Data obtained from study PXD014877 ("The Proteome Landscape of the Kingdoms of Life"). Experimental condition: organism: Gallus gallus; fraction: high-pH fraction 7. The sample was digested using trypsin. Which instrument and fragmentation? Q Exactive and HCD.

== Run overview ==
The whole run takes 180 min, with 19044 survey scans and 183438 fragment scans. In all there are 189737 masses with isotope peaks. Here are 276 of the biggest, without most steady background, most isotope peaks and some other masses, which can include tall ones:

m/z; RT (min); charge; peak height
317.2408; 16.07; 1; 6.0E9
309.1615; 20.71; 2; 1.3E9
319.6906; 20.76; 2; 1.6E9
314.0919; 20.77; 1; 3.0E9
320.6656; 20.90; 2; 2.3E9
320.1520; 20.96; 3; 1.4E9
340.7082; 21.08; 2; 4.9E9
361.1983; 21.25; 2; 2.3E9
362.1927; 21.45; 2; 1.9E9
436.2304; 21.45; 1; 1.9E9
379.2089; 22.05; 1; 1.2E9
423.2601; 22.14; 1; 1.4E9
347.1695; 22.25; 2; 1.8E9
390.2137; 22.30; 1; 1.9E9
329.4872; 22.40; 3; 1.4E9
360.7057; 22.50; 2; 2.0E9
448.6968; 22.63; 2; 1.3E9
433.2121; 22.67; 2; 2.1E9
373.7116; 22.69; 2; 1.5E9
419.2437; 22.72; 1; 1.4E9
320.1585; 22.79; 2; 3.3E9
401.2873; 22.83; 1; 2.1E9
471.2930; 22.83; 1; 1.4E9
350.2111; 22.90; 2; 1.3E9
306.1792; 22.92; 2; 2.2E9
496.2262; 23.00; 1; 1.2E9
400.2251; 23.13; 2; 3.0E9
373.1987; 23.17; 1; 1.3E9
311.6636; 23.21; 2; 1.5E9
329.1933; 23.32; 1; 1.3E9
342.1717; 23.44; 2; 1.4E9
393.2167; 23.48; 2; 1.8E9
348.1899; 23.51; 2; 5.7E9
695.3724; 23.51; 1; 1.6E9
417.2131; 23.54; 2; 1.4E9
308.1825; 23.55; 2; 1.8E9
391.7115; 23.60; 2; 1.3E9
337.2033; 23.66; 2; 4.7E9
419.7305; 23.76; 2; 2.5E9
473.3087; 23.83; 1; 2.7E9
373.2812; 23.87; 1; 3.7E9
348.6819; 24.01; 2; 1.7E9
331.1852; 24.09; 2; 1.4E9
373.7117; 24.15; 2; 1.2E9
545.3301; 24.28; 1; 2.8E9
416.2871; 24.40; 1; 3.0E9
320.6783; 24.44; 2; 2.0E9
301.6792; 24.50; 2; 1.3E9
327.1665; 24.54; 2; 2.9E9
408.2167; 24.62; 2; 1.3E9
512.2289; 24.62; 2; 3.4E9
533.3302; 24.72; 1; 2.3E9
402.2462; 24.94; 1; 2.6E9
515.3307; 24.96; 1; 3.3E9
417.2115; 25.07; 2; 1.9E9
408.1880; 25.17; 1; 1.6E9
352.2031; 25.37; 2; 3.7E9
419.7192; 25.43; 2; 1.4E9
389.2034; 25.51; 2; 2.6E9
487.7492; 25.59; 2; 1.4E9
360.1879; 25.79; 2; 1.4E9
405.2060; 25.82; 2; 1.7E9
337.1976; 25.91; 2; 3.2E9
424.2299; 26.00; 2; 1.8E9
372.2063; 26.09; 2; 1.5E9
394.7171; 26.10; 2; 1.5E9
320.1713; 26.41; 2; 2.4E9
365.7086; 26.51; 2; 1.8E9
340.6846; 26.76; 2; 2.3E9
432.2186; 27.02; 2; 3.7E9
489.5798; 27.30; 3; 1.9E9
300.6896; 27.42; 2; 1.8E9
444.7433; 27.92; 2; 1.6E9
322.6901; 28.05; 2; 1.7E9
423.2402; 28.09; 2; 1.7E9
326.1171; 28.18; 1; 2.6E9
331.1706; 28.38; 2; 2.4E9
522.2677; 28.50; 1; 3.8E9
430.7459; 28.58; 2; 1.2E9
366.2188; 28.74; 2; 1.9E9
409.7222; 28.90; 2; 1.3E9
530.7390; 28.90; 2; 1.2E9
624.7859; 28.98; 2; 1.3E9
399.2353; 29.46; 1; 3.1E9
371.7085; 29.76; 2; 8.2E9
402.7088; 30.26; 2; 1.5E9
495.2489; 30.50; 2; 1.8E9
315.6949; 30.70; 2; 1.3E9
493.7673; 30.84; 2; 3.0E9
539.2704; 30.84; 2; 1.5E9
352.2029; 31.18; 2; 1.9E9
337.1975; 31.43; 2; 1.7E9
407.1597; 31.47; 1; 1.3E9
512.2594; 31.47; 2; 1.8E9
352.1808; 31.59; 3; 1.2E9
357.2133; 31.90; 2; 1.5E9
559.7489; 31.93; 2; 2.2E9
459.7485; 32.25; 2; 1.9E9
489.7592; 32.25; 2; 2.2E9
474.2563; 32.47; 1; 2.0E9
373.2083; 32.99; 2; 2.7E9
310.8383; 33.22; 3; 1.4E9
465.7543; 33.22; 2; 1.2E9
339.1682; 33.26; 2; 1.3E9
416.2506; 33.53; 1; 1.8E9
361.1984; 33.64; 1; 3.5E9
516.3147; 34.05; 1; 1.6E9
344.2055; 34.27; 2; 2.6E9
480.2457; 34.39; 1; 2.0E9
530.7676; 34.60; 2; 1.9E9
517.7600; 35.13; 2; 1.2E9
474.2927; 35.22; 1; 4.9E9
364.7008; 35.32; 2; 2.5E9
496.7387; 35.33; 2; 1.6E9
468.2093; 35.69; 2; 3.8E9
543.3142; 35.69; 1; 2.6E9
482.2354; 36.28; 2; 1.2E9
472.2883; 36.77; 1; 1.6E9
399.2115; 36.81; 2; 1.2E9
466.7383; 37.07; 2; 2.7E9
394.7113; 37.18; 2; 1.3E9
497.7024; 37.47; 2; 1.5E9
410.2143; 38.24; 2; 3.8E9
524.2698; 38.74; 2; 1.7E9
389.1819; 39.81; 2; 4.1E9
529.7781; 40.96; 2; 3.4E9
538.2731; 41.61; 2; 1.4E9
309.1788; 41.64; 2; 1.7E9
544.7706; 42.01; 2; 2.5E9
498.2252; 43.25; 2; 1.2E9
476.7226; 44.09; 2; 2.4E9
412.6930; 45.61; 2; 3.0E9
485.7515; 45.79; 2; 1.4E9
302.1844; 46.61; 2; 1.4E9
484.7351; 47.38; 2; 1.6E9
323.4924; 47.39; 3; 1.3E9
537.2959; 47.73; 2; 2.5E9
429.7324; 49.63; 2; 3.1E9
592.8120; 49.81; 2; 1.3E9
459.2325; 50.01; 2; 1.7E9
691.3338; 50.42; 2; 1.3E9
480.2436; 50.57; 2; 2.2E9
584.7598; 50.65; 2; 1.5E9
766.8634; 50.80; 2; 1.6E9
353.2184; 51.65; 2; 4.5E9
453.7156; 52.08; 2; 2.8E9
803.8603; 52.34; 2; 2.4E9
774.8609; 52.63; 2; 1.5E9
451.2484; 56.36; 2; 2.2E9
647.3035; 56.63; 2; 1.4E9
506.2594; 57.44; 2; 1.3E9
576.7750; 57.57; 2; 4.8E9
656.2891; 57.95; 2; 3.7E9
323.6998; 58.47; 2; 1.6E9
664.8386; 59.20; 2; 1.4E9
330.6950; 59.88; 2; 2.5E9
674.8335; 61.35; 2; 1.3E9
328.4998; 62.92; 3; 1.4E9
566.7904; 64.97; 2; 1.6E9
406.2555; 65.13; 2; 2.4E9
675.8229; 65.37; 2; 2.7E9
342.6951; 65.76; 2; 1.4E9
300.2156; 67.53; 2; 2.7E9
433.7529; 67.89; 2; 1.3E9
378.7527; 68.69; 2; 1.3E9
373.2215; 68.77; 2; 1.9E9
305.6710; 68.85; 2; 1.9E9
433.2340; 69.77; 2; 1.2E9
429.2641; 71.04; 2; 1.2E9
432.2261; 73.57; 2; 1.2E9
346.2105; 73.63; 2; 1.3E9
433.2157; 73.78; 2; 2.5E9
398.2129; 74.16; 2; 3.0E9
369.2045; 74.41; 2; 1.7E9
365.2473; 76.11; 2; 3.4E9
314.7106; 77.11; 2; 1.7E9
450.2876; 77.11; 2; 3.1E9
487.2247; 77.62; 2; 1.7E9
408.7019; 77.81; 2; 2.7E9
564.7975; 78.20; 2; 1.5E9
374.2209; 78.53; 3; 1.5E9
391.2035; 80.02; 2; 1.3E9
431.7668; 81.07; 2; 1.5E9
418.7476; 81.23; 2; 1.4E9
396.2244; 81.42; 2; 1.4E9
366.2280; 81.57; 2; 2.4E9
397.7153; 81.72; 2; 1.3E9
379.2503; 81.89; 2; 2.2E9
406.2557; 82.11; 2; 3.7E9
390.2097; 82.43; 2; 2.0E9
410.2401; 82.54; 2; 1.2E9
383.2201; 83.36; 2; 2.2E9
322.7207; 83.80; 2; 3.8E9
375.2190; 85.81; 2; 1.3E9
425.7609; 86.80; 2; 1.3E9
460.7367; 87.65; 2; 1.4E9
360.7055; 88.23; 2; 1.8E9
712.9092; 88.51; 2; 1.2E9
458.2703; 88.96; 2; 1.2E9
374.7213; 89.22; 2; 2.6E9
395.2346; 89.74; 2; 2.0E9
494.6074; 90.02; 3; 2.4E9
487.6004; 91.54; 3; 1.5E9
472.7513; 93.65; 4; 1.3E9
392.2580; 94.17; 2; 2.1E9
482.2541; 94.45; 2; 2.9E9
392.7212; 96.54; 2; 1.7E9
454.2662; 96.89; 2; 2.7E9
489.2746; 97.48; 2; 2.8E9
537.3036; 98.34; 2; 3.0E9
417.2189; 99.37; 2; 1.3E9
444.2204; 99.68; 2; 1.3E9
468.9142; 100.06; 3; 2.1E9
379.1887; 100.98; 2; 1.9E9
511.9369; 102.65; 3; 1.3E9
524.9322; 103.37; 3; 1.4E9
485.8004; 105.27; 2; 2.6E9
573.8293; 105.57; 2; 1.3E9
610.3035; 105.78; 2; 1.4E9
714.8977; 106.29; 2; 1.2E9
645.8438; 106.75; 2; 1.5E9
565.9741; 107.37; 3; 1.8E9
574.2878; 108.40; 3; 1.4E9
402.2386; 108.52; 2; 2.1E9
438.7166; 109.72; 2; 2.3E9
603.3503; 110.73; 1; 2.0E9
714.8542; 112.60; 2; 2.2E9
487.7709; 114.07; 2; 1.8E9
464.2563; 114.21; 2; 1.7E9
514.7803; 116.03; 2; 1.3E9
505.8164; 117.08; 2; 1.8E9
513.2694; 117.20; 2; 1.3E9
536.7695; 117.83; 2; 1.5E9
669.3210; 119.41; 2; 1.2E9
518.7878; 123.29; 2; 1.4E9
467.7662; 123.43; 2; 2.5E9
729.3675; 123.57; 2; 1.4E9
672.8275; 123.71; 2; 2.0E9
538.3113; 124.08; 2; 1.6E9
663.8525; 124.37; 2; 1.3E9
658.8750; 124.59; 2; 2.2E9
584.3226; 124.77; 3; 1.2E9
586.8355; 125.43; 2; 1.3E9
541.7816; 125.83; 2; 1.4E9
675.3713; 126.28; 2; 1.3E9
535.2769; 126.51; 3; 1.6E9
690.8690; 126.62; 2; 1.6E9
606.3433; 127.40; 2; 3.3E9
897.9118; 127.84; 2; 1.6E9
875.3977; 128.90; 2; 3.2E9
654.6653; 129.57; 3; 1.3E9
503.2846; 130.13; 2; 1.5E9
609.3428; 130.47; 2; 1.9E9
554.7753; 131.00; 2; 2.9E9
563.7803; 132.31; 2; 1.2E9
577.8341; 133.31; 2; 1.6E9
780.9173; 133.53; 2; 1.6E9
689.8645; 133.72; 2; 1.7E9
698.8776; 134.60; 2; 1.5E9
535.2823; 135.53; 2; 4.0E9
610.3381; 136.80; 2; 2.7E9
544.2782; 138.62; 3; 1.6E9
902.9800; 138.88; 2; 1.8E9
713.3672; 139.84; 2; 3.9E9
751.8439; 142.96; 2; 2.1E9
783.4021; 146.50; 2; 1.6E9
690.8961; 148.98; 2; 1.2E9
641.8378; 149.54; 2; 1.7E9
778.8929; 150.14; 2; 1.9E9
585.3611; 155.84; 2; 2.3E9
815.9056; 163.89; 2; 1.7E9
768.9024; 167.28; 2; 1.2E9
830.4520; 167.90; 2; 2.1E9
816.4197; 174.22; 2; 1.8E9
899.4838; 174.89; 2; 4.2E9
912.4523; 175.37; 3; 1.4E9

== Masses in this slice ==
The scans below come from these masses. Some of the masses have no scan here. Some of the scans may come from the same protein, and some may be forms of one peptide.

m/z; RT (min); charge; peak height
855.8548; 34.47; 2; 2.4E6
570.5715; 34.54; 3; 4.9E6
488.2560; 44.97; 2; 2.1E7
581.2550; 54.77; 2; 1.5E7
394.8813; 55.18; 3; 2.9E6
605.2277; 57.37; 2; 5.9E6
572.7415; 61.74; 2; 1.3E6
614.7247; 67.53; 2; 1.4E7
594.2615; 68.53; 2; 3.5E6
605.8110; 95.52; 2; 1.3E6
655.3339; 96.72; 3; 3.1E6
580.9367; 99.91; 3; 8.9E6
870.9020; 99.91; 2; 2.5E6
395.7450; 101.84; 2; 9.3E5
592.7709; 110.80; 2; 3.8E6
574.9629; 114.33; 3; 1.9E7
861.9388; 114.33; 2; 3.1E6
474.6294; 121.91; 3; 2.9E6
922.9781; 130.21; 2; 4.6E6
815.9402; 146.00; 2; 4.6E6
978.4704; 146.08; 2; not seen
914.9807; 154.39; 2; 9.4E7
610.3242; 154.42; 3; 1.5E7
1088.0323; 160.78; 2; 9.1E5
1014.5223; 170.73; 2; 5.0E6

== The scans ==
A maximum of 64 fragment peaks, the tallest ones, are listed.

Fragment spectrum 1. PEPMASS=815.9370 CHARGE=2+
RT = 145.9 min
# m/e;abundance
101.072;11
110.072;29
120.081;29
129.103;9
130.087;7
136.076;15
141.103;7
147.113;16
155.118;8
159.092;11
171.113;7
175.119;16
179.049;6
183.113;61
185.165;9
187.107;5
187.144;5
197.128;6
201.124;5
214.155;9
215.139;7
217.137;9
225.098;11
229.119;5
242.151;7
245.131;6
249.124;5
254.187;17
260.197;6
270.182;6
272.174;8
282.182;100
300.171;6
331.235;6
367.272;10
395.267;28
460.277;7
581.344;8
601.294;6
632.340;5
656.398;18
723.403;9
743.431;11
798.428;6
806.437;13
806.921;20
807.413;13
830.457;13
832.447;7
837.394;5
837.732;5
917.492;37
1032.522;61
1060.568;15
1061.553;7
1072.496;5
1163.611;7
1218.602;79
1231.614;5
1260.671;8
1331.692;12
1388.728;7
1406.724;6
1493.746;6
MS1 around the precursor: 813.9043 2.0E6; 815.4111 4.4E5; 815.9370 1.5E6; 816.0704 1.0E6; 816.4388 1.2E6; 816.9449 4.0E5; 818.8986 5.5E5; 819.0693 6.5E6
Rank 1: QLQ(+0.98)SIDISIAVATDR, very low; else Q(+0.98)LQSIDISIAVATDR, very low; else QLQSIDISIAVATDR isolated at M+1, very low
A deamidated peptide is hard to tell from a heavier isotope of the unmodified one.
Fragment annotation for the first candidate:
175.119	y1
632.340	y6
832.447	y8
1060.568	y10
1260.671	y12
242.151	b2
101.072	a1
214.155	a2
806.921	precursor-H2O^2
807.413	precursor-NH3^2

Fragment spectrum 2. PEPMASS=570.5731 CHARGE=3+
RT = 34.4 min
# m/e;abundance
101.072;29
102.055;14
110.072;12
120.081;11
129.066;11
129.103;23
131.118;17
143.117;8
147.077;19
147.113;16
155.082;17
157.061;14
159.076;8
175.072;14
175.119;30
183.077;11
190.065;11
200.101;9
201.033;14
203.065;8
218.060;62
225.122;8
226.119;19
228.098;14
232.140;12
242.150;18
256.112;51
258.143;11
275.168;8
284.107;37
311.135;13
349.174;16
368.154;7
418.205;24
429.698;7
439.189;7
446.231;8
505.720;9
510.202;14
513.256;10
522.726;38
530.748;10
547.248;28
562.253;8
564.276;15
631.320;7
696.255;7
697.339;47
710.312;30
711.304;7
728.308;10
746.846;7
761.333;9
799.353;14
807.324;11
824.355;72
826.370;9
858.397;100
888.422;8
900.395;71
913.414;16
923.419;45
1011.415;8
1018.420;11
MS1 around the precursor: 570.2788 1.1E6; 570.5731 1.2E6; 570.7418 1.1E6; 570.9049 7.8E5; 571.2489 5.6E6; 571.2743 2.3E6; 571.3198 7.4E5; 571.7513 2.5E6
Rank 1: SSASDSDFSEPSNHSR, high
Fragment annotation:
175.119	y1
513.256	y4
697.339	y6
349.174	y6^2
826.370	y7
913.414	y8
530.748	y9^2
175.072	b2
157.061	b2-H2O
228.098	b3-H2O
147.077	a2
102.055	imm. E
110.072	imm. H
120.081	imm. F
Likely interfering peptide: GC(+57.02)VNYEGADR, charge 2, m/z 570.74; its peaks: b2 218.060, y4 418.205, y5 547.248, y6 710.312, y7 824.355, y8 923.419

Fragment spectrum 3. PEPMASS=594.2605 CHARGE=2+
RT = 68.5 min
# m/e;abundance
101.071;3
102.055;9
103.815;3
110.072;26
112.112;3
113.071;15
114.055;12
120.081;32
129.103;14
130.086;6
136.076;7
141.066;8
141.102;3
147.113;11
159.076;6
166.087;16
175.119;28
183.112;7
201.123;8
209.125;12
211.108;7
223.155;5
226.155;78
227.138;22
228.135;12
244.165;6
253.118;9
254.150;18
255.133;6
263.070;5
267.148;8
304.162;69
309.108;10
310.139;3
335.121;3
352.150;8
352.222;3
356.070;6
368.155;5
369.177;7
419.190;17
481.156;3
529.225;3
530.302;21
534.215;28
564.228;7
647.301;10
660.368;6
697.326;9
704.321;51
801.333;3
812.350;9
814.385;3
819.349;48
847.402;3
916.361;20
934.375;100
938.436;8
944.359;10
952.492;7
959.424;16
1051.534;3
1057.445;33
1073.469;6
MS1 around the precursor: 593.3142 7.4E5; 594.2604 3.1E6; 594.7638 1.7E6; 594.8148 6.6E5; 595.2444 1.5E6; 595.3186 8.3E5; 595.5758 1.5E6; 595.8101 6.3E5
Rank 1: (+26.02)-NLDDGIDDER, low; else (+26.02)-NLDDGLDDER, very low
These differ only by I and L, which have the same mass.
Fragment annotation for the first candidate:
175.119	y1
304.162	y2
419.190	y3
534.215	y4
647.301	y5
704.321	y6
819.349	y7
934.375	y8
141.066	b1
254.150	b2
369.177	b3
801.333	y7-H2O
916.361	y8-H2O
352.150	b3-NH3
113.071	a1
226.155	a2
102.055	imm. E

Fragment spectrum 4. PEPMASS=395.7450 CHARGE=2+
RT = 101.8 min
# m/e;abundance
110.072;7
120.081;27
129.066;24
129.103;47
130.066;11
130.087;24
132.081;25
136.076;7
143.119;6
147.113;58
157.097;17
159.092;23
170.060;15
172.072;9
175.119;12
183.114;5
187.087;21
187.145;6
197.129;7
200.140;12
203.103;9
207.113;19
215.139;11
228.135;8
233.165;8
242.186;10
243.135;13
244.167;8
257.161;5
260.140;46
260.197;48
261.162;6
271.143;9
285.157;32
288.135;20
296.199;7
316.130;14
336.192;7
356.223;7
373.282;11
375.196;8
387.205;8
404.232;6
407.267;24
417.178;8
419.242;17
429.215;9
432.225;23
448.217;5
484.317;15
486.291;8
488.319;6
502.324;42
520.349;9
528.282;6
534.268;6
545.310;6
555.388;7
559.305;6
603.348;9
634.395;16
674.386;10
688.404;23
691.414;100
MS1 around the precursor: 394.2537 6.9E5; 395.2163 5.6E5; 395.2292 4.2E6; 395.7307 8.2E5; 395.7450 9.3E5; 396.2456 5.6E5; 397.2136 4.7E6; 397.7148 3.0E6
Rank 1: VGNIFIK, very high
Fragment annotation:
147.113	y1
260.197	y2
407.267	y3
520.349	y4
634.395	y5
691.414	y6
157.097	b2
271.143	b3
130.087	y1-NH3
242.186	y2-H2O
674.386	y6-NH3
129.103	a2
285.157	internal-GNI
432.225	internal-GNIF
120.081	imm. F

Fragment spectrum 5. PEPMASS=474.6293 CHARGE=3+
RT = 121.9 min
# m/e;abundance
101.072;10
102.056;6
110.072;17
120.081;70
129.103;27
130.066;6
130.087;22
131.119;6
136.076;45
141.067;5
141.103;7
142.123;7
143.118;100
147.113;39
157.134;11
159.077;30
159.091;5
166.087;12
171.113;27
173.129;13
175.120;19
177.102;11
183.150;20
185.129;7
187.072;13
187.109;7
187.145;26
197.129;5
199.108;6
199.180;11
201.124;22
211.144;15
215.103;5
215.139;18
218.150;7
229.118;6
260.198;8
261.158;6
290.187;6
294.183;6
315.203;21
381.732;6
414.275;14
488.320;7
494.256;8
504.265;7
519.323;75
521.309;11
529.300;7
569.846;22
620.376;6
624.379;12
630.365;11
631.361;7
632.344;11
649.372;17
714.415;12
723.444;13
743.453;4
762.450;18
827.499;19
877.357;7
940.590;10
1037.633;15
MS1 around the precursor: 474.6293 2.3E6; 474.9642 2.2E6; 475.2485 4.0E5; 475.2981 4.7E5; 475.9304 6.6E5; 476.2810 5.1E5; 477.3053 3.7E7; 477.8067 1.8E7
Rank 1: GLITPIIK(+57.02)DVPAK, high
Fragment annotation:
147.113	y1
218.150	y2
315.203	y3
414.275	y4
529.300	y5
714.415	y6
827.499	y7
940.590	y8
1037.633	y9
519.323	y9^2
569.846	y10^2
171.113	b2
129.103	y1-H2O
130.087	y1-NH3
201.124	y2-NH3
143.118	a2
183.150	internal-PI-CO
187.109	internal-DV-CO
187.145	internal-IT-CO
197.129	internal-VP
199.108	internal-TP
211.144	internal-PI
215.103	internal-DV
215.139	internal-IT
723.444	internal-PIIK(+57.02)DV

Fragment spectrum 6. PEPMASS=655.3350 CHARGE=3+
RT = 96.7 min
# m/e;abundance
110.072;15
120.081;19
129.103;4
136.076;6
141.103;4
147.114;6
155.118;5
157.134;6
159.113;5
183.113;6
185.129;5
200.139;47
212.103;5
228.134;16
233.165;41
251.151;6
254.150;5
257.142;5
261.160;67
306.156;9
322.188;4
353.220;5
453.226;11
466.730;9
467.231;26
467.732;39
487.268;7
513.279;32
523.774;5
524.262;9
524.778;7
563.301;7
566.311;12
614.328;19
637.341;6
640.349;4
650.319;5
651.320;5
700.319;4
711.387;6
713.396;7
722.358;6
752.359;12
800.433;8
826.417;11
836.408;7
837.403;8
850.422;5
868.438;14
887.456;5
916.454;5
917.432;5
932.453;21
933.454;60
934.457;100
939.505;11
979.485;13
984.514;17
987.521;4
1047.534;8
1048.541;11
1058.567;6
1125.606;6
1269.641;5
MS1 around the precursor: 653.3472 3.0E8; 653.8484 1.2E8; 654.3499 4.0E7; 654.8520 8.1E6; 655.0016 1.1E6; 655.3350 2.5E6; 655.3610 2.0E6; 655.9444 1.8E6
Rank 1: NIVETHGLDPSSVTPSGPR isolated at M+1, high
Fragment annotation:
513.279	y5
257.142	y5^2
614.328	y6
713.396	y7
800.433	y8
887.456	y9
984.514	y10
1269.641	y13
868.438	y17^2
228.134	b2
979.485	b9
916.454	y18-NH3^2
837.403	b17-H2O^2
200.139	a2
110.072	imm. H

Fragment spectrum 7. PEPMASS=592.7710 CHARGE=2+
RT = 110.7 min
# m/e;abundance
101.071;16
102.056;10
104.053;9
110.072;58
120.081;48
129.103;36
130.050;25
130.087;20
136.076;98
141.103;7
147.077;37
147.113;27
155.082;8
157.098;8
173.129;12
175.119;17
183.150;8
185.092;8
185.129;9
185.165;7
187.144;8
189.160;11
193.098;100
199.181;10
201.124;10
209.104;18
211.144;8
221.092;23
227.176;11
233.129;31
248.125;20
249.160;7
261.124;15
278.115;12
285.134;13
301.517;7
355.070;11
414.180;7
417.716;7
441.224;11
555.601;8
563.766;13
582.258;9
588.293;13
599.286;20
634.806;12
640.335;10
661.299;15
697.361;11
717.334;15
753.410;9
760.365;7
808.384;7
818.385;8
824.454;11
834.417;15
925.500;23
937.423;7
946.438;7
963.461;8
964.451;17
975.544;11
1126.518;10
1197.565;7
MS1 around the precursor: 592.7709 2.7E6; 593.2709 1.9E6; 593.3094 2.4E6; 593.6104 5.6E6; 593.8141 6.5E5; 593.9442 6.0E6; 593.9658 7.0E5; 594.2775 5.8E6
Rank 1: GYGFVHFETQ, very high
Fragment annotation:
147.077	y1
248.125	y2
760.365	y6
964.451	y8
221.092	b2
278.115	b3
808.384	b7
937.423	b8
130.050	y1-NH3
946.438	y8-H2O
193.098	a2
285.134	internal-HF
414.180	internal-HFE
441.224	internal-GFVH
101.071	imm. Q
102.056	imm. E
110.072	imm. H
120.081	imm. F
136.076	imm. Y

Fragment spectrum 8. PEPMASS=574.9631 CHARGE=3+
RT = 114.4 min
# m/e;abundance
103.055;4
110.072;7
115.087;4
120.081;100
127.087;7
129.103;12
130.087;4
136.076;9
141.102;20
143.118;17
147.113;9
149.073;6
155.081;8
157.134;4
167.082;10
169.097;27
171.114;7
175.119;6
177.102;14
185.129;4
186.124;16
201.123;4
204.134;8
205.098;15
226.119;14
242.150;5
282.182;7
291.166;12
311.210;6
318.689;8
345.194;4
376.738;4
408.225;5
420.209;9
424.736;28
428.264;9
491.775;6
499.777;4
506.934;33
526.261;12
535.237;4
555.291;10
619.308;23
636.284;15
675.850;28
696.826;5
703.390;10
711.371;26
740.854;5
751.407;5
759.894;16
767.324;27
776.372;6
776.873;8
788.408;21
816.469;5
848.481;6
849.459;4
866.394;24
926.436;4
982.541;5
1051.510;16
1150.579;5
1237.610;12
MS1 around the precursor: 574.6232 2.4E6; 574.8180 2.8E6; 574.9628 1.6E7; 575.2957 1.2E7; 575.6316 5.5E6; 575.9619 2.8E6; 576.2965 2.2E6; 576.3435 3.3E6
Rank 1: FGPALSVK(+57.02)VMTDESGK, high
Fragment annotation:
147.113	y1
204.134	y2
291.166	y3
420.209	y4
535.237	y5
636.284	y6
767.324	y7
866.394	y8
1051.510	y9
526.261	y9^2
1150.579	y10
1237.610	y11
619.308	y11^2
675.850	y12^2
711.371	y13^2
759.894	y14^2
506.934	y14^3
788.408	y15^2
205.098	b2
129.103	y1-H2O
130.087	y1-NH3
186.124	y2-H2O
555.291	b6-H2O
177.102	a2
127.087	internal-GP-CO
141.102	internal-PA-CO
155.081	internal-GP
157.134	internal-AL-CO
169.097	internal-PA
185.129	internal-AL
201.123	internal-LS
226.119	internal-GPA
282.182	internal-PAL
120.081	imm. F

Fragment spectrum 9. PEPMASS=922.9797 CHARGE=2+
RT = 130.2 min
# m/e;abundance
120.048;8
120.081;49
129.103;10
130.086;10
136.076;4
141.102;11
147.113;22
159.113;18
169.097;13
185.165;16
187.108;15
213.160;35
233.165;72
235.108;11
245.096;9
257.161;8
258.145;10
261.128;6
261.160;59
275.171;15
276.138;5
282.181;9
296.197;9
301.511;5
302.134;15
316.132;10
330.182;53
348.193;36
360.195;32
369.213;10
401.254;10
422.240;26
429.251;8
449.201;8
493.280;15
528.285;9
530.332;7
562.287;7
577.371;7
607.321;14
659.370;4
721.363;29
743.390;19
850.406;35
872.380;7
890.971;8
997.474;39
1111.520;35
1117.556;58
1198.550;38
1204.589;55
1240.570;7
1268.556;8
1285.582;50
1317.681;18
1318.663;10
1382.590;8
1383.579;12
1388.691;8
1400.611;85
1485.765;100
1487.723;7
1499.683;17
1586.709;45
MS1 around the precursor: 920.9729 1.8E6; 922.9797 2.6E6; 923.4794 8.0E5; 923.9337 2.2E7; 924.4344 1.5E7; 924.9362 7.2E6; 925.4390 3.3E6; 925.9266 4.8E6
Rank 1: VLM(+15.99)PALSPTMEEGNIVK, very high
Fragment annotation:
147.113	y1
530.332	y5
659.370	y6
1117.556	y10
1204.589	y11
1317.681	y12
1485.765	y14
743.390	y14^2
213.160	b2
360.195	b3
528.285	b5
129.103	y1-H2O
130.086	y1-NH3
296.197	b3-CH4SO
577.371	b6-CH4SO
185.165	a2
282.181	internal-PAL
316.132	internal-M(+15.99)PA
369.213	internal-PALS
Likely interfering peptide: LFSVDSSNFENNAFQK, charge 2, m/z 923.93; its peaks: b2 261.160, y2 275.171, b3 348.193, y3 422.240, y4 493.280, b5 562.287, y5 607.321, y6 721.363, y7 850.406, y8 997.474, y9 1111.520, y10 1198.550, y11 1285.582, y12 1400.611, y13 1499.683, y14 1586.709

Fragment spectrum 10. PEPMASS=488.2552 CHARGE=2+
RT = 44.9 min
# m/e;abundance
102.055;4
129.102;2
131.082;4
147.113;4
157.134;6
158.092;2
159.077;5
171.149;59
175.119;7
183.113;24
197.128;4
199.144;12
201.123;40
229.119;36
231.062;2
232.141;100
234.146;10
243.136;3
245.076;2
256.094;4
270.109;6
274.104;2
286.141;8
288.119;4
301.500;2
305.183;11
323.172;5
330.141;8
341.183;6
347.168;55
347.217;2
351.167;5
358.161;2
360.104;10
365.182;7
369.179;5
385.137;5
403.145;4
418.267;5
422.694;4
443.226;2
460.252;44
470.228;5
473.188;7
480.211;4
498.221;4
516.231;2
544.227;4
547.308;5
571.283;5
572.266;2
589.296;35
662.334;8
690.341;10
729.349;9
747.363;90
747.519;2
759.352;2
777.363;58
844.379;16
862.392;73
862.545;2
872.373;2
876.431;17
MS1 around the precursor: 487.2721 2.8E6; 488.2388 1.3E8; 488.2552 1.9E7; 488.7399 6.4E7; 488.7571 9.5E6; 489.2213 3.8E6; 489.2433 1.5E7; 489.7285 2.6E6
Rank 1: VVDDELASK, very high
Fragment annotation:
147.113	y1
234.146	y2
305.183	y3
418.267	y4
547.308	y5
662.334	y6
777.363	y7
876.431	y8
199.144	b2
129.102	y1-H2O
201.123	y4-NH3^2
759.352	y7-H2O
171.149	a2
358.161	internal-DEL
360.104	internal-DDE
473.188	internal-DDEL
102.055	imm. E

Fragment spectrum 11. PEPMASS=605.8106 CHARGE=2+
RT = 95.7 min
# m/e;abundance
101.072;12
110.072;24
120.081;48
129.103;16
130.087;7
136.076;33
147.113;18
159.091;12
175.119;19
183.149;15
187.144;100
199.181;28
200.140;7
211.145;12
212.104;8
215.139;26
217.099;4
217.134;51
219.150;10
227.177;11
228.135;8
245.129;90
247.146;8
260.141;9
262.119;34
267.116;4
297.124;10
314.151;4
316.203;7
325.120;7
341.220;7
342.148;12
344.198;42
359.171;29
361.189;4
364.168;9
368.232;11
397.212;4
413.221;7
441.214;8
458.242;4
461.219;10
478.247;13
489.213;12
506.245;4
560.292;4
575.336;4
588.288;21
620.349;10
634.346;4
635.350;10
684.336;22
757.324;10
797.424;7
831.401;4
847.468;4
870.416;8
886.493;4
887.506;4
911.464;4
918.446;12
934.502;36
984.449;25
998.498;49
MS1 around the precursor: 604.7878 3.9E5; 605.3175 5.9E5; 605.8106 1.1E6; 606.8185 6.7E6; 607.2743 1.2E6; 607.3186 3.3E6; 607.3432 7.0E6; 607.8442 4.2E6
Rank 1: ILNLC(+57.02)AEYSK, moderate
Fragment annotation:
147.113	y1
397.212	y3
757.324	y6
870.416	y7
984.449	y8
227.177	b2
341.220	b3
129.103	y1-H2O
130.087	y1-NH3
199.181	a2
136.076	imm. Y

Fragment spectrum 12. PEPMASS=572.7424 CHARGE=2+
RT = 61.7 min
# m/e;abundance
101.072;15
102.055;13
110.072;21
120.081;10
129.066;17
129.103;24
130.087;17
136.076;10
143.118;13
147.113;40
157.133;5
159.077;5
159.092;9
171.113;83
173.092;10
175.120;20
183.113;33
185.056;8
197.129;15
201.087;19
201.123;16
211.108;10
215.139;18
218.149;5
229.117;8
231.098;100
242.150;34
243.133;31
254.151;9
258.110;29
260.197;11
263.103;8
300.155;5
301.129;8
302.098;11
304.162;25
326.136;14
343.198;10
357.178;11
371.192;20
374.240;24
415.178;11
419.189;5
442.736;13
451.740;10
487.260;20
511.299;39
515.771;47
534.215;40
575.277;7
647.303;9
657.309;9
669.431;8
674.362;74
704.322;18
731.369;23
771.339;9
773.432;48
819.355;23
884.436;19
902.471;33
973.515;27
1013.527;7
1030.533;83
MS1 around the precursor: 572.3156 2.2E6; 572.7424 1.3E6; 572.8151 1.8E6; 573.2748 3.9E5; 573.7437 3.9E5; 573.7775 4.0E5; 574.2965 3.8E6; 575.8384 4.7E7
Rank 1: N(-17.03)LDDGIDDER, very low; else N(-17.03)LDDGLDDER, very low
These differ only by I and L, which have the same mass.
Fragment annotation for the first candidate:
175.120	y1
304.162	y2
419.189	y3
534.215	y4
647.303	y5
704.322	y6
819.355	y7
211.108	b2
326.136	b3
183.113	a2
102.055	imm. E

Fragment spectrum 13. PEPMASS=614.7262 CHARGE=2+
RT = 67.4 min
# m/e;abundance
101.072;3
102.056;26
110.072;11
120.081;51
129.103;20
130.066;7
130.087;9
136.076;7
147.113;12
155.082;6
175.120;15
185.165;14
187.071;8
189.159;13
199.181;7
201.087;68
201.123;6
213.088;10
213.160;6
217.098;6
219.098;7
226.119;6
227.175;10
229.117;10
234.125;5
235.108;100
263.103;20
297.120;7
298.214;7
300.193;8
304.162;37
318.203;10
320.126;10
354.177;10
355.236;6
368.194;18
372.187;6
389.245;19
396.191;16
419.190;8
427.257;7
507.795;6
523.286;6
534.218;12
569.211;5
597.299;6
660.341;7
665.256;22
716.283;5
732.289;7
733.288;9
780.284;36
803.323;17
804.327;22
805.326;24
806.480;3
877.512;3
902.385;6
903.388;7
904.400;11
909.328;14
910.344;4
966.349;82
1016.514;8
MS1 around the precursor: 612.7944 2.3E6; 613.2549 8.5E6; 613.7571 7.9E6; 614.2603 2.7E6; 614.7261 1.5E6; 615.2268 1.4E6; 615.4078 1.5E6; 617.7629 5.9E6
Rank 1: N(+0.98)FGEDMDDER, very high
Fragment annotation:
175.120	y1
304.162	y2
419.190	y3
534.218	y4
665.256	y5
780.284	y6
909.328	y7
966.349	y8
263.103	b2
320.126	b3
235.108	a2
187.071	internal-GE
102.056	imm. E
120.081	imm. F

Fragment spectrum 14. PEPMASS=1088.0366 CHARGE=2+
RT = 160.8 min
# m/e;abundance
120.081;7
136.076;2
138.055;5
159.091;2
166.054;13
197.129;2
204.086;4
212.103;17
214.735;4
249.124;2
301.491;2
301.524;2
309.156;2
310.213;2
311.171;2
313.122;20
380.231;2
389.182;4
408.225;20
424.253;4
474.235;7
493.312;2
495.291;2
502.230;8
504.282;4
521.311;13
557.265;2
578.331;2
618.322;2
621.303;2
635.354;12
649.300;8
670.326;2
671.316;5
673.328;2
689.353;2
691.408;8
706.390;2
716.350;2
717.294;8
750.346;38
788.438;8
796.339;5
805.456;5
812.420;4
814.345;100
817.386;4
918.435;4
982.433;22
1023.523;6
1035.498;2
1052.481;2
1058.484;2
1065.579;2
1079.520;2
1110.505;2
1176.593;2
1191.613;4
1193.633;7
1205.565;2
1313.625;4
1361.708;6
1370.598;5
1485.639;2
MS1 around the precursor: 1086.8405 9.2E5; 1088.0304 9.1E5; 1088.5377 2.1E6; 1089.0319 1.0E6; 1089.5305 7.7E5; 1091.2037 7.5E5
Rank 1: AVPNPVINPYQPAPPSGYFM(+15.99), moderate; else AVPNPVLNPYQPAPPSGYFM(+15.99), very low
These differ only by I and L, which have the same mass.
Fragment annotation for the first candidate:
166.054	y1
313.122	y2
717.294	y6
814.345	y7
982.433	y9
1110.505	y10
1370.598	y12
578.331	b6
691.408	b7
805.456	b8
1065.579	b10
1193.633	b11
1361.708	b13
249.124	y2-CH4SO
750.346	y7-CH4SO
796.339	y7-H2O
918.435	y9-CH4SO
788.438	b8-NH3
1176.593	b11-NH3
1079.520	precursor-NH3^2
197.129	internal-VP
212.103	internal-PN
309.156	internal-PNP
310.213	internal-PVI
311.171	internal-VPN
389.182	internal-PYQ
408.225	internal-VPNP
424.253	internal-NPVI
502.230	internal-PPSGY
521.311	internal-PNPVI
635.354	internal-PNPVIN
649.300	internal-PPSGYF
120.081	imm. F
136.076	imm. Y

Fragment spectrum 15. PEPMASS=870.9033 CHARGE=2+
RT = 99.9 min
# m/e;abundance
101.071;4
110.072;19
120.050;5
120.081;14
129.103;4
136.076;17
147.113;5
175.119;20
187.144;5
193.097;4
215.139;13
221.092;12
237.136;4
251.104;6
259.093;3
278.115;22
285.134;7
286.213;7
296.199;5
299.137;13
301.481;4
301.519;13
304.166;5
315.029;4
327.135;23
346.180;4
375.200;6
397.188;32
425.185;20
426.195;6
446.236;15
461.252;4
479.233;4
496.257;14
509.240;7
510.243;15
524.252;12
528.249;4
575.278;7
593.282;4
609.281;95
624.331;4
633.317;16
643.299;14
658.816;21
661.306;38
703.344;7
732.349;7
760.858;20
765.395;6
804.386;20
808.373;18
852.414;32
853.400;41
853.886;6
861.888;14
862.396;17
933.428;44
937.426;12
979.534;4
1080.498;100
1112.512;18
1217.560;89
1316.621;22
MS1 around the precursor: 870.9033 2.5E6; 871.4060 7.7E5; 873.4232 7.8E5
Against scan 7, this peptide measures about 556.26 Da heavier. The peaks in common include that scan's b2, b3, b7 and b8. Moved by the same mass: that scan's y1 to 703.344 (y6 here), y2 to 804.386 (y7 here), y6 to 1316.621 (y11 here).
Rank 1: GYGFVHFETQEAAER, very high
Fragment annotation:
175.119	y1
304.166	y2
375.200	y3
446.236	y4
575.278	y5
703.344	y6
804.386	y7
933.428	y8
1080.498	y9
1217.560	y10
609.281	y10^2
1316.621	y11
658.816	y11^2
732.349	y12^2
760.858	y13^2
221.092	b2
278.115	b3
425.185	b4
524.252	b5
661.306	b6
808.373	b7
937.426	b8
643.299	b6-H2O
193.097	a2
397.188	a4
496.257	a5
633.317	a6
861.888	precursor-H2O^2
862.396	precursor-NH3^2
237.136	internal-VH
285.134	internal-HF
101.071	imm. Q
110.072	imm. H
120.081	imm. F
136.076	imm. Y

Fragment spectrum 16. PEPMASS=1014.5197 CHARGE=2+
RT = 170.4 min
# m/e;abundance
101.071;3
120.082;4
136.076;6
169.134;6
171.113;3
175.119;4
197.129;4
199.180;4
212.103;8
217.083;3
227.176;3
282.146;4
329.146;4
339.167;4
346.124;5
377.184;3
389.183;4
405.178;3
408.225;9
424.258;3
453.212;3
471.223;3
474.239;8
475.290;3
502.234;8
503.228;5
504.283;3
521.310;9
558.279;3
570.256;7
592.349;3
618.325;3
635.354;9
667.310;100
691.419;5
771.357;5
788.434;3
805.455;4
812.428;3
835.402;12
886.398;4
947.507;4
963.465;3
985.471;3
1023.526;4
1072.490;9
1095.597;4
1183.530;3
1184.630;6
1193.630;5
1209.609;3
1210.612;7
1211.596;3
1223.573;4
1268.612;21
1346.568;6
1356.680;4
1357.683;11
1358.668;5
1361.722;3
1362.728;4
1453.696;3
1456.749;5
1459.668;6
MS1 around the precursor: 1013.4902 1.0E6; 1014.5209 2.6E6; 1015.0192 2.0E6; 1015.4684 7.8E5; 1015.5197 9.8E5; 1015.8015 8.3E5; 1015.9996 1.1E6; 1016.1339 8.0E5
Rank 1: AVPNPVINPYQPAPPSGYF, moderate; else AVPNPVLNPYQPAPPSGYF, very low
These differ only by I and L, which have the same mass.
Fragment annotation for the first candidate:
329.146	y2
570.256	y5
667.310	y6
835.402	y8
963.465	y9
1223.573	y11
171.113	b2
691.419	b7
805.455	b8
1193.630	b11
1361.722	b13
788.434	b8-NH3
282.146	internal-PPS
339.167	internal-PPSG
389.183	internal-PYQ
405.178	internal-PSGY
408.225	internal-VPNP
424.258	internal-NPVI
503.228	internal-NPYQ
521.310	internal-PNPVI
635.354	internal-PNPVIN
101.071	imm. Q
120.082	imm. F
136.076	imm. Y
1362.728	b13+i

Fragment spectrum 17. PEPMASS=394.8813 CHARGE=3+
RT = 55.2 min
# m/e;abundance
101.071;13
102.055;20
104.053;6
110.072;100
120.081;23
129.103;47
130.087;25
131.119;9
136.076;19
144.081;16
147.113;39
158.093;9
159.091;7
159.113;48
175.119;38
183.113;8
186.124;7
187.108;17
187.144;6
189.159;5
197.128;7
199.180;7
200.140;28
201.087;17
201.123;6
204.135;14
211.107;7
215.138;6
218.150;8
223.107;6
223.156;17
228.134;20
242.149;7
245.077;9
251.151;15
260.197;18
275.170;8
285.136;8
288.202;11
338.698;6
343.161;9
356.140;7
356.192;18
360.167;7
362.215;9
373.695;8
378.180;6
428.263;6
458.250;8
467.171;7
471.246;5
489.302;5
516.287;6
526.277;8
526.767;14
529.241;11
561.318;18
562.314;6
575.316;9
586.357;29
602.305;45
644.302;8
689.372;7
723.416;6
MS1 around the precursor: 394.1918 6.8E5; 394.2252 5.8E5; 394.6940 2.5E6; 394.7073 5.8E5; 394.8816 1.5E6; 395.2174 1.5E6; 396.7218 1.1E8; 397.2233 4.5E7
Rank 1: IQAM(+15.99)HPTLAGK, very high
Fragment annotation:
147.113	y1
204.135	y2
275.170	y3
489.302	y5
586.357	y6
723.416	y7
362.215	y7^2
471.246	y9^2
242.149	b2
129.103	y1-H2O
130.087	y1-NH3
186.124	y2-H2O
187.108	y2-NH3
526.277	y10-H2O^2
526.767	y10-NH3^2
356.140	internal-AM(+15.99)H
101.071	imm. Q
104.053	imm. M
110.072	imm. H

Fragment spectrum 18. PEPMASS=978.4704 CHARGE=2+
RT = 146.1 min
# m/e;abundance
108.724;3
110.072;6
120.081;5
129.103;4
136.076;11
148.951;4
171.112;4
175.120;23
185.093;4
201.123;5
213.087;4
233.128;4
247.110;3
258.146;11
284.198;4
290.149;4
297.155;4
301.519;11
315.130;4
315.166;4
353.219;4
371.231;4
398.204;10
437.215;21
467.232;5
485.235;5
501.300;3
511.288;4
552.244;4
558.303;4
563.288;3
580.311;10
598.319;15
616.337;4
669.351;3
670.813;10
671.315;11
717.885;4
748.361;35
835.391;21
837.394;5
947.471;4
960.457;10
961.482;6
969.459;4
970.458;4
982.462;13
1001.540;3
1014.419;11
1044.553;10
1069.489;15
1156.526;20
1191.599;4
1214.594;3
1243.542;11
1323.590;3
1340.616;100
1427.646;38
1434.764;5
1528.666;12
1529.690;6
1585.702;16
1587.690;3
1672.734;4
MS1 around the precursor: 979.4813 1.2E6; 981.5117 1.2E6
Rank 1: LGLSGTSPSSSFSPVDFDR, very high
Fragment annotation:
175.120	y1
290.149	y2
437.215	y3
552.244	y4
748.361	y6
835.391	y7
982.462	y8
1069.489	y9
1156.526	y10
1243.542	y11
1340.616	y12
670.813	y12^2
1427.646	y13
1528.666	y14
1585.702	y15
1672.734	y16
171.112	b2
284.198	b3
371.231	b4
616.337	b7
1323.590	y12-NH3
353.219	b4-H2O
511.288	b6-H2O
598.319	b7-H2O
969.459	precursor-H2O^2
185.093	internal-SP
201.123	internal-LS
258.146	internal-GLS
315.166	internal-GLSG
120.081	imm. F
671.315	y12^2+i

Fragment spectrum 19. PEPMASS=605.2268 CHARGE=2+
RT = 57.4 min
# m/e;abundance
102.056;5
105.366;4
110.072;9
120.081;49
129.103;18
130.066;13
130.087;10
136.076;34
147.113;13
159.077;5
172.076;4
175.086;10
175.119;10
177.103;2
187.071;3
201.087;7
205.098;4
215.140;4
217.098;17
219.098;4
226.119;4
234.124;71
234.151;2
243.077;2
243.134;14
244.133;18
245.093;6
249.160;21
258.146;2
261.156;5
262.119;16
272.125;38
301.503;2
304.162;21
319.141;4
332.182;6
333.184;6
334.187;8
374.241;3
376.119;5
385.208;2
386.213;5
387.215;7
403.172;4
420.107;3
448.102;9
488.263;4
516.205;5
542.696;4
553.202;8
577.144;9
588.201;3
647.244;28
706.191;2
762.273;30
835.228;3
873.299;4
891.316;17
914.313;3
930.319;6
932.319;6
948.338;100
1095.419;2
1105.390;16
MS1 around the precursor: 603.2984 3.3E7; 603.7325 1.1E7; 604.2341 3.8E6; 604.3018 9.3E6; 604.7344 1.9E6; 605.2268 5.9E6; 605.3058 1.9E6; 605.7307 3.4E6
Rank 1: NFGEDMDD(-18.01)ER, low; else NFGEDMD(-18.01)DER, low
The fragments leave the site open.
Fragment annotation for the first candidate:
175.119	y1
304.162	y2
516.205	y4
647.244	y5
762.273	y6
891.316	y7
948.338	y8
262.119	b2
319.141	b3
873.299	y7-H2O
930.319	y8-H2O
245.093	b2-NH3
234.124	a2
159.077	internal-GE-CO
177.103	internal-FG-CO
187.071	internal-GE
205.098	internal-FG
376.119	internal-EDM
102.056	imm. E
120.081	imm. F

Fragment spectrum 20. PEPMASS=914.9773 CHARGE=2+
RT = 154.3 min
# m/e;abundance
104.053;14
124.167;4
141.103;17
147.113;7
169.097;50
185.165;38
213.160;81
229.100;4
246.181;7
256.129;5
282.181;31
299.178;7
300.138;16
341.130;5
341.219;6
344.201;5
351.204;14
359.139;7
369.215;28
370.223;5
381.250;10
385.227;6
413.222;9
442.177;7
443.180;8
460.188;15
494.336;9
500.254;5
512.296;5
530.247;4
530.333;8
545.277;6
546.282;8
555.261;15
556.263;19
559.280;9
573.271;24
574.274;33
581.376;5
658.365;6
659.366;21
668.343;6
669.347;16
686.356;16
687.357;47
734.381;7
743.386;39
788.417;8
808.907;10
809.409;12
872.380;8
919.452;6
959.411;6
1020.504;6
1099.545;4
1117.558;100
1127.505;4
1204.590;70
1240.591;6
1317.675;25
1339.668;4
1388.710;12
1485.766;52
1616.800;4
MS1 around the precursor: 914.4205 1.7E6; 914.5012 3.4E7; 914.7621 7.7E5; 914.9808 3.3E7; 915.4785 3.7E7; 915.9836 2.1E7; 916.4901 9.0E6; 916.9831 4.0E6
Compared with scan 9, the neutral mass is about 16.00 Da lighter. The peaks in common include that scan's b2, y1, y5, y10, y11, y12, y14 and y14^2.
Rank 1: VLMPALSPTMEEGNIVK, very high
Fragment annotation:
147.113	y1
246.181	y2
530.333	y5
788.417	y7
919.452	y8
1020.504	y9
1117.558	y10
559.280	y10^2
1204.590	y11
1317.675	y12
1388.710	y13
1485.766	y14
743.386	y14^2
1616.800	y15
808.907	y15^2
213.160	b2
344.201	b3
512.296	b5
1099.545	y10-H2O
734.381	y14-H2O^2
185.165	a2
141.103	internal-PA-CO
169.097	internal-PA
229.100	internal-MP
282.181	internal-PAL
300.138	internal-MPA
369.215	internal-PALS
413.222	internal-LMPA
104.053	imm. M
809.409	y15^2+i

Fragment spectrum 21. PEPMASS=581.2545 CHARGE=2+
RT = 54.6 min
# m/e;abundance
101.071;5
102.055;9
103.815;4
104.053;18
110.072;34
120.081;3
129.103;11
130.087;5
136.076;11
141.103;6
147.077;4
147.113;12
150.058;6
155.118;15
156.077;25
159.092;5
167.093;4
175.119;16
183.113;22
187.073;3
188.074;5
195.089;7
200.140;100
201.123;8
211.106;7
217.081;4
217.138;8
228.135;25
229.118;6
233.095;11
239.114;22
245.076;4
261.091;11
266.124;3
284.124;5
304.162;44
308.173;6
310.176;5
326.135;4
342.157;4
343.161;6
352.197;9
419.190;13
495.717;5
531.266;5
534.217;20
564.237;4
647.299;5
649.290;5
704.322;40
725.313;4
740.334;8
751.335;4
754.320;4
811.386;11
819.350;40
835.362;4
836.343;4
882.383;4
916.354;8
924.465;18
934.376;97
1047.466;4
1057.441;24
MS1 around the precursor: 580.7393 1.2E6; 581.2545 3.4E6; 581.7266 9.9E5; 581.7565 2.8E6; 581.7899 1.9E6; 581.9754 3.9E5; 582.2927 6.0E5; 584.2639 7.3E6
Rank 1: NLDDGLDDER, low; else NLDDGIDDER, low
These differ only by I and L, which have the same mass.
Fragment annotation for the first candidate:
175.119	y1
304.162	y2
419.190	y3
534.217	y4
647.299	y5
704.322	y6
819.350	y7
934.376	y8
1047.466	y9
228.135	b2
343.161	b3
211.106	b2-NH3
326.135	b3-NH3
725.313	b7-H2O
200.140	a2
201.123	internal-LD-CO
217.081	internal-DE-CO
229.118	internal-LD
245.076	internal-DE
102.055	imm. E

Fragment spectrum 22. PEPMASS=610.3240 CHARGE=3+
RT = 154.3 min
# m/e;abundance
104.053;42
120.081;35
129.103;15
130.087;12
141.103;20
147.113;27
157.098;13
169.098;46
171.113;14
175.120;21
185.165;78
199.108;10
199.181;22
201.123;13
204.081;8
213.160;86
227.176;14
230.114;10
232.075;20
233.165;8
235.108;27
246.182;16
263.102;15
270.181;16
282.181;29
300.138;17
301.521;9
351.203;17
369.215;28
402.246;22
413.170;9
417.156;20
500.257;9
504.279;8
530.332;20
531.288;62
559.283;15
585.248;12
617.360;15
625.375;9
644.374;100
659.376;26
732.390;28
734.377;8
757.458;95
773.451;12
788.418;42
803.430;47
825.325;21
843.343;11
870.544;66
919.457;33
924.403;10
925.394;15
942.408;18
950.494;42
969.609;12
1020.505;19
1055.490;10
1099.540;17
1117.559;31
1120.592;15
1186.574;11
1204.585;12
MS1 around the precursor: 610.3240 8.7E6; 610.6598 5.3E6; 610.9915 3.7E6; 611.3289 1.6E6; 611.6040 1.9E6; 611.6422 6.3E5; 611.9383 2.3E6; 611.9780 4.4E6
The same neutral mass as scan 20, at another charge and at about the same time. Recurring here: that scan's y2, y5, y7, y8, y9, y10, y10^2 and y11.
Rank 1: VLMPALSPTMEEGNIVK, very high
Fragment annotation:
147.113	y1
246.182	y2
530.332	y5
659.376	y6
788.418	y7
919.457	y8
1020.505	y9
1117.559	y10
559.283	y10^2
1204.585	y11
213.160	b2
625.375	b6
129.103	y1-H2O
130.087	y1-NH3
1099.540	y10-H2O
1186.574	y11-H2O
734.377	y14-H2O^2
185.165	a2
282.181	internal-PAL
300.138	internal-MPA
369.215	internal-PALS
104.053	imm. M
Likely interfering peptide: VGLFADIEISR, charge 2, m/z 610.34; its peaks: b2 157.098, y1 175.120, b3 270.181, y4 504.279, y5 617.360, y6 732.390, y7 803.430, y8 950.494

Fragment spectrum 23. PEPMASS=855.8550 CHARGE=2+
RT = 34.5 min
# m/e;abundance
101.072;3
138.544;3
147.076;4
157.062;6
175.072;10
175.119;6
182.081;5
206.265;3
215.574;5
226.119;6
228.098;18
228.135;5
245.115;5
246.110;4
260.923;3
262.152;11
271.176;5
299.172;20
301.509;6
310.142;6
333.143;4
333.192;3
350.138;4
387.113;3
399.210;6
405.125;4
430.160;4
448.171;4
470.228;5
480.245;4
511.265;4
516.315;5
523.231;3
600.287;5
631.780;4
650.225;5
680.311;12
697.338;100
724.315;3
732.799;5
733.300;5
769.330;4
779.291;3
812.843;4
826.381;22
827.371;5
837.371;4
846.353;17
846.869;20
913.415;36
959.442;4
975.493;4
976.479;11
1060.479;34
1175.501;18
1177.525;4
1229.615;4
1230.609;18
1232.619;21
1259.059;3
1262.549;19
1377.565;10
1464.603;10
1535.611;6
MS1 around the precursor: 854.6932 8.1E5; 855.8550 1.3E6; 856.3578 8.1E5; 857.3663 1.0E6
Rank 1: SSASDSDFSEPSNHSR isolated at M+1, very high
Fragment annotation:
175.119	y1
262.152	y2
399.210	y3
600.287	y5
697.338	y6
826.381	y7
913.415	y8
1060.479	y9
1175.501	y10
1262.549	y11
631.780	y11^2
1377.565	y12
1464.603	y13
732.799	y13^2
175.072	b2
246.110	b3
333.143	b4
448.171	b5
650.225	b7
1535.611	b15
680.311	y6-NH3
157.062	b2-H2O
228.098	b3-H2O
430.160	b5-H2O
779.291	b8-H2O
147.076	a2
846.353	precursor-H2O^2
350.138	internal-SDF
405.125	internal-SDSD
523.231	internal-PSNHS
733.300	y13^2+i

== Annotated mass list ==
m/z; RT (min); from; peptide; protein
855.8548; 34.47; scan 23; SSASDSDFSEPSNHSR isolated at M+1; PHLDB2
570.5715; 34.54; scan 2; SSASDSDFSEPSNHSR; PHLDB2
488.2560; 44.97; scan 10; VVDDELASK; Dihydrolipoamide acetyltransferase component of pyruvate dehydrogenase complex (Q5F3G9)
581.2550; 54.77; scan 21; NLDDGLDDER (I or L uncertain); PABPC1 (or a close relative)
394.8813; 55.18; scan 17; IQAM(+15.99)HPTLAGK; PABPC1 (or a close relative)
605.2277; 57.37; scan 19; NFGEDMDD(-18.01)ER (site uncertain); PABPC1 (or a close relative)
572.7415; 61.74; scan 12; N(-17.03)LDDGIDDER (only a guess); PABPC1 (or a close relative), if the peptide is right
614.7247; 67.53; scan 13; N(+0.98)FGEDMDDER; PABPC1 (or a close relative)
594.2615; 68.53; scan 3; (+26.02)-NLDDGIDDER (I or L uncertain); PABPC1 (or a close relative)
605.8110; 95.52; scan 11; ILNLC(+57.02)AEYSK (uncertain); PHLDB2, if the peptide is right
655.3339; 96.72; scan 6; NIVETHGLDPSSVTPSGPR isolated at M+1; Dihydrolipoamide acetyltransferase component of pyruvate dehydrogenase complex (Q5F3G9)
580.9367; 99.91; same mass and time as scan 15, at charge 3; GYGFVHFETQEAAER; PABPC1
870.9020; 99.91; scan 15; GYGFVHFETQEAAER; PABPC1
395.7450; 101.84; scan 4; VGNIFIK; PABPC1 (or a close relative)
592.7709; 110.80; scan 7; GYGFVHFETQ; PABPC1
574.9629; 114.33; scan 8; FGPALSVK(+57.02)VMTDESGK; PABPC1 (or a close relative)
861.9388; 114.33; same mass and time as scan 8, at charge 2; FGPALSVK(+57.02)VMTDESGK; PABPC1 (or a close relative)
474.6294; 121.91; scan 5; GLITPIIK(+57.02)DVPAK; Dihydrolipoamide acetyltransferase component of pyruvate dehydrogenase complex (Q5F3G9)
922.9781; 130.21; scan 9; VLM(+15.99)PALSPTMEEGNIVK; Dihydrolipoamide acetyltransferase component of pyruvate dehydrogenase complex (Q5F3G9)
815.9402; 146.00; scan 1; QLQ(+0.98)SIDISIAVATDR (only a guess); Dihydrolipoamide acetyltransferase component of pyruvate dehydrogenase complex (Q5F3G9), if the peptide is right
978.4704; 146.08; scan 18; LGLSGTSPSSSFSPVDFDR; PHLDB2
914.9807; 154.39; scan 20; VLMPALSPTMEEGNIVK; Dihydrolipoamide acetyltransferase component of pyruvate dehydrogenase complex (Q5F3G9)
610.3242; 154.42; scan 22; VLMPALSPTMEEGNIVK; Dihydrolipoamide acetyltransferase component of pyruvate dehydrogenase complex (Q5F3G9)
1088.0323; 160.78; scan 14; AVPNPVINPYQPAPPSGYFM(+15.99) (I or L uncertain); PABPC1 (or a close relative)
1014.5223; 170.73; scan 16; AVPNPVINPYQPAPPSGYF (I or L uncertain); PABPC1 (or a close relative)

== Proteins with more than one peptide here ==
- Scans 2, 18 and 23: 2 peptides of Pleckstrin homology like domain family B member 2 (PHLDB2, A0A8V0XPF2). These scans cover residues 365-383 and 520-535 of its 1320 residues. Scan 11 may belong here too.
- Scans 3, 4, 7, 8, 13, 14, 15, 16, 17, 19 and 21: 10 peptides of Polyadenylate-binding protein 1 (PABPC1, P11940, Homo sapiens). These scans cover residues 98-104, 139-153, 197-206, 214-229, 300-309, 391-410 and 570-580 of its 636 residues. 8 of the peptides could also come from a close relative. Scan 12 may belong here too.
- Scans 5, 6, 9, 10, 20 and 22: 4 peptides of Dihydrolipoamide acetyltransferase component of pyruvate dehydrogenase complex (RCJMB04_17g4, Q5F3G9). These scans cover residues 53-69, 186-204, 371-383 and 476-484 of its 502 residues. Scan 1 may belong here too.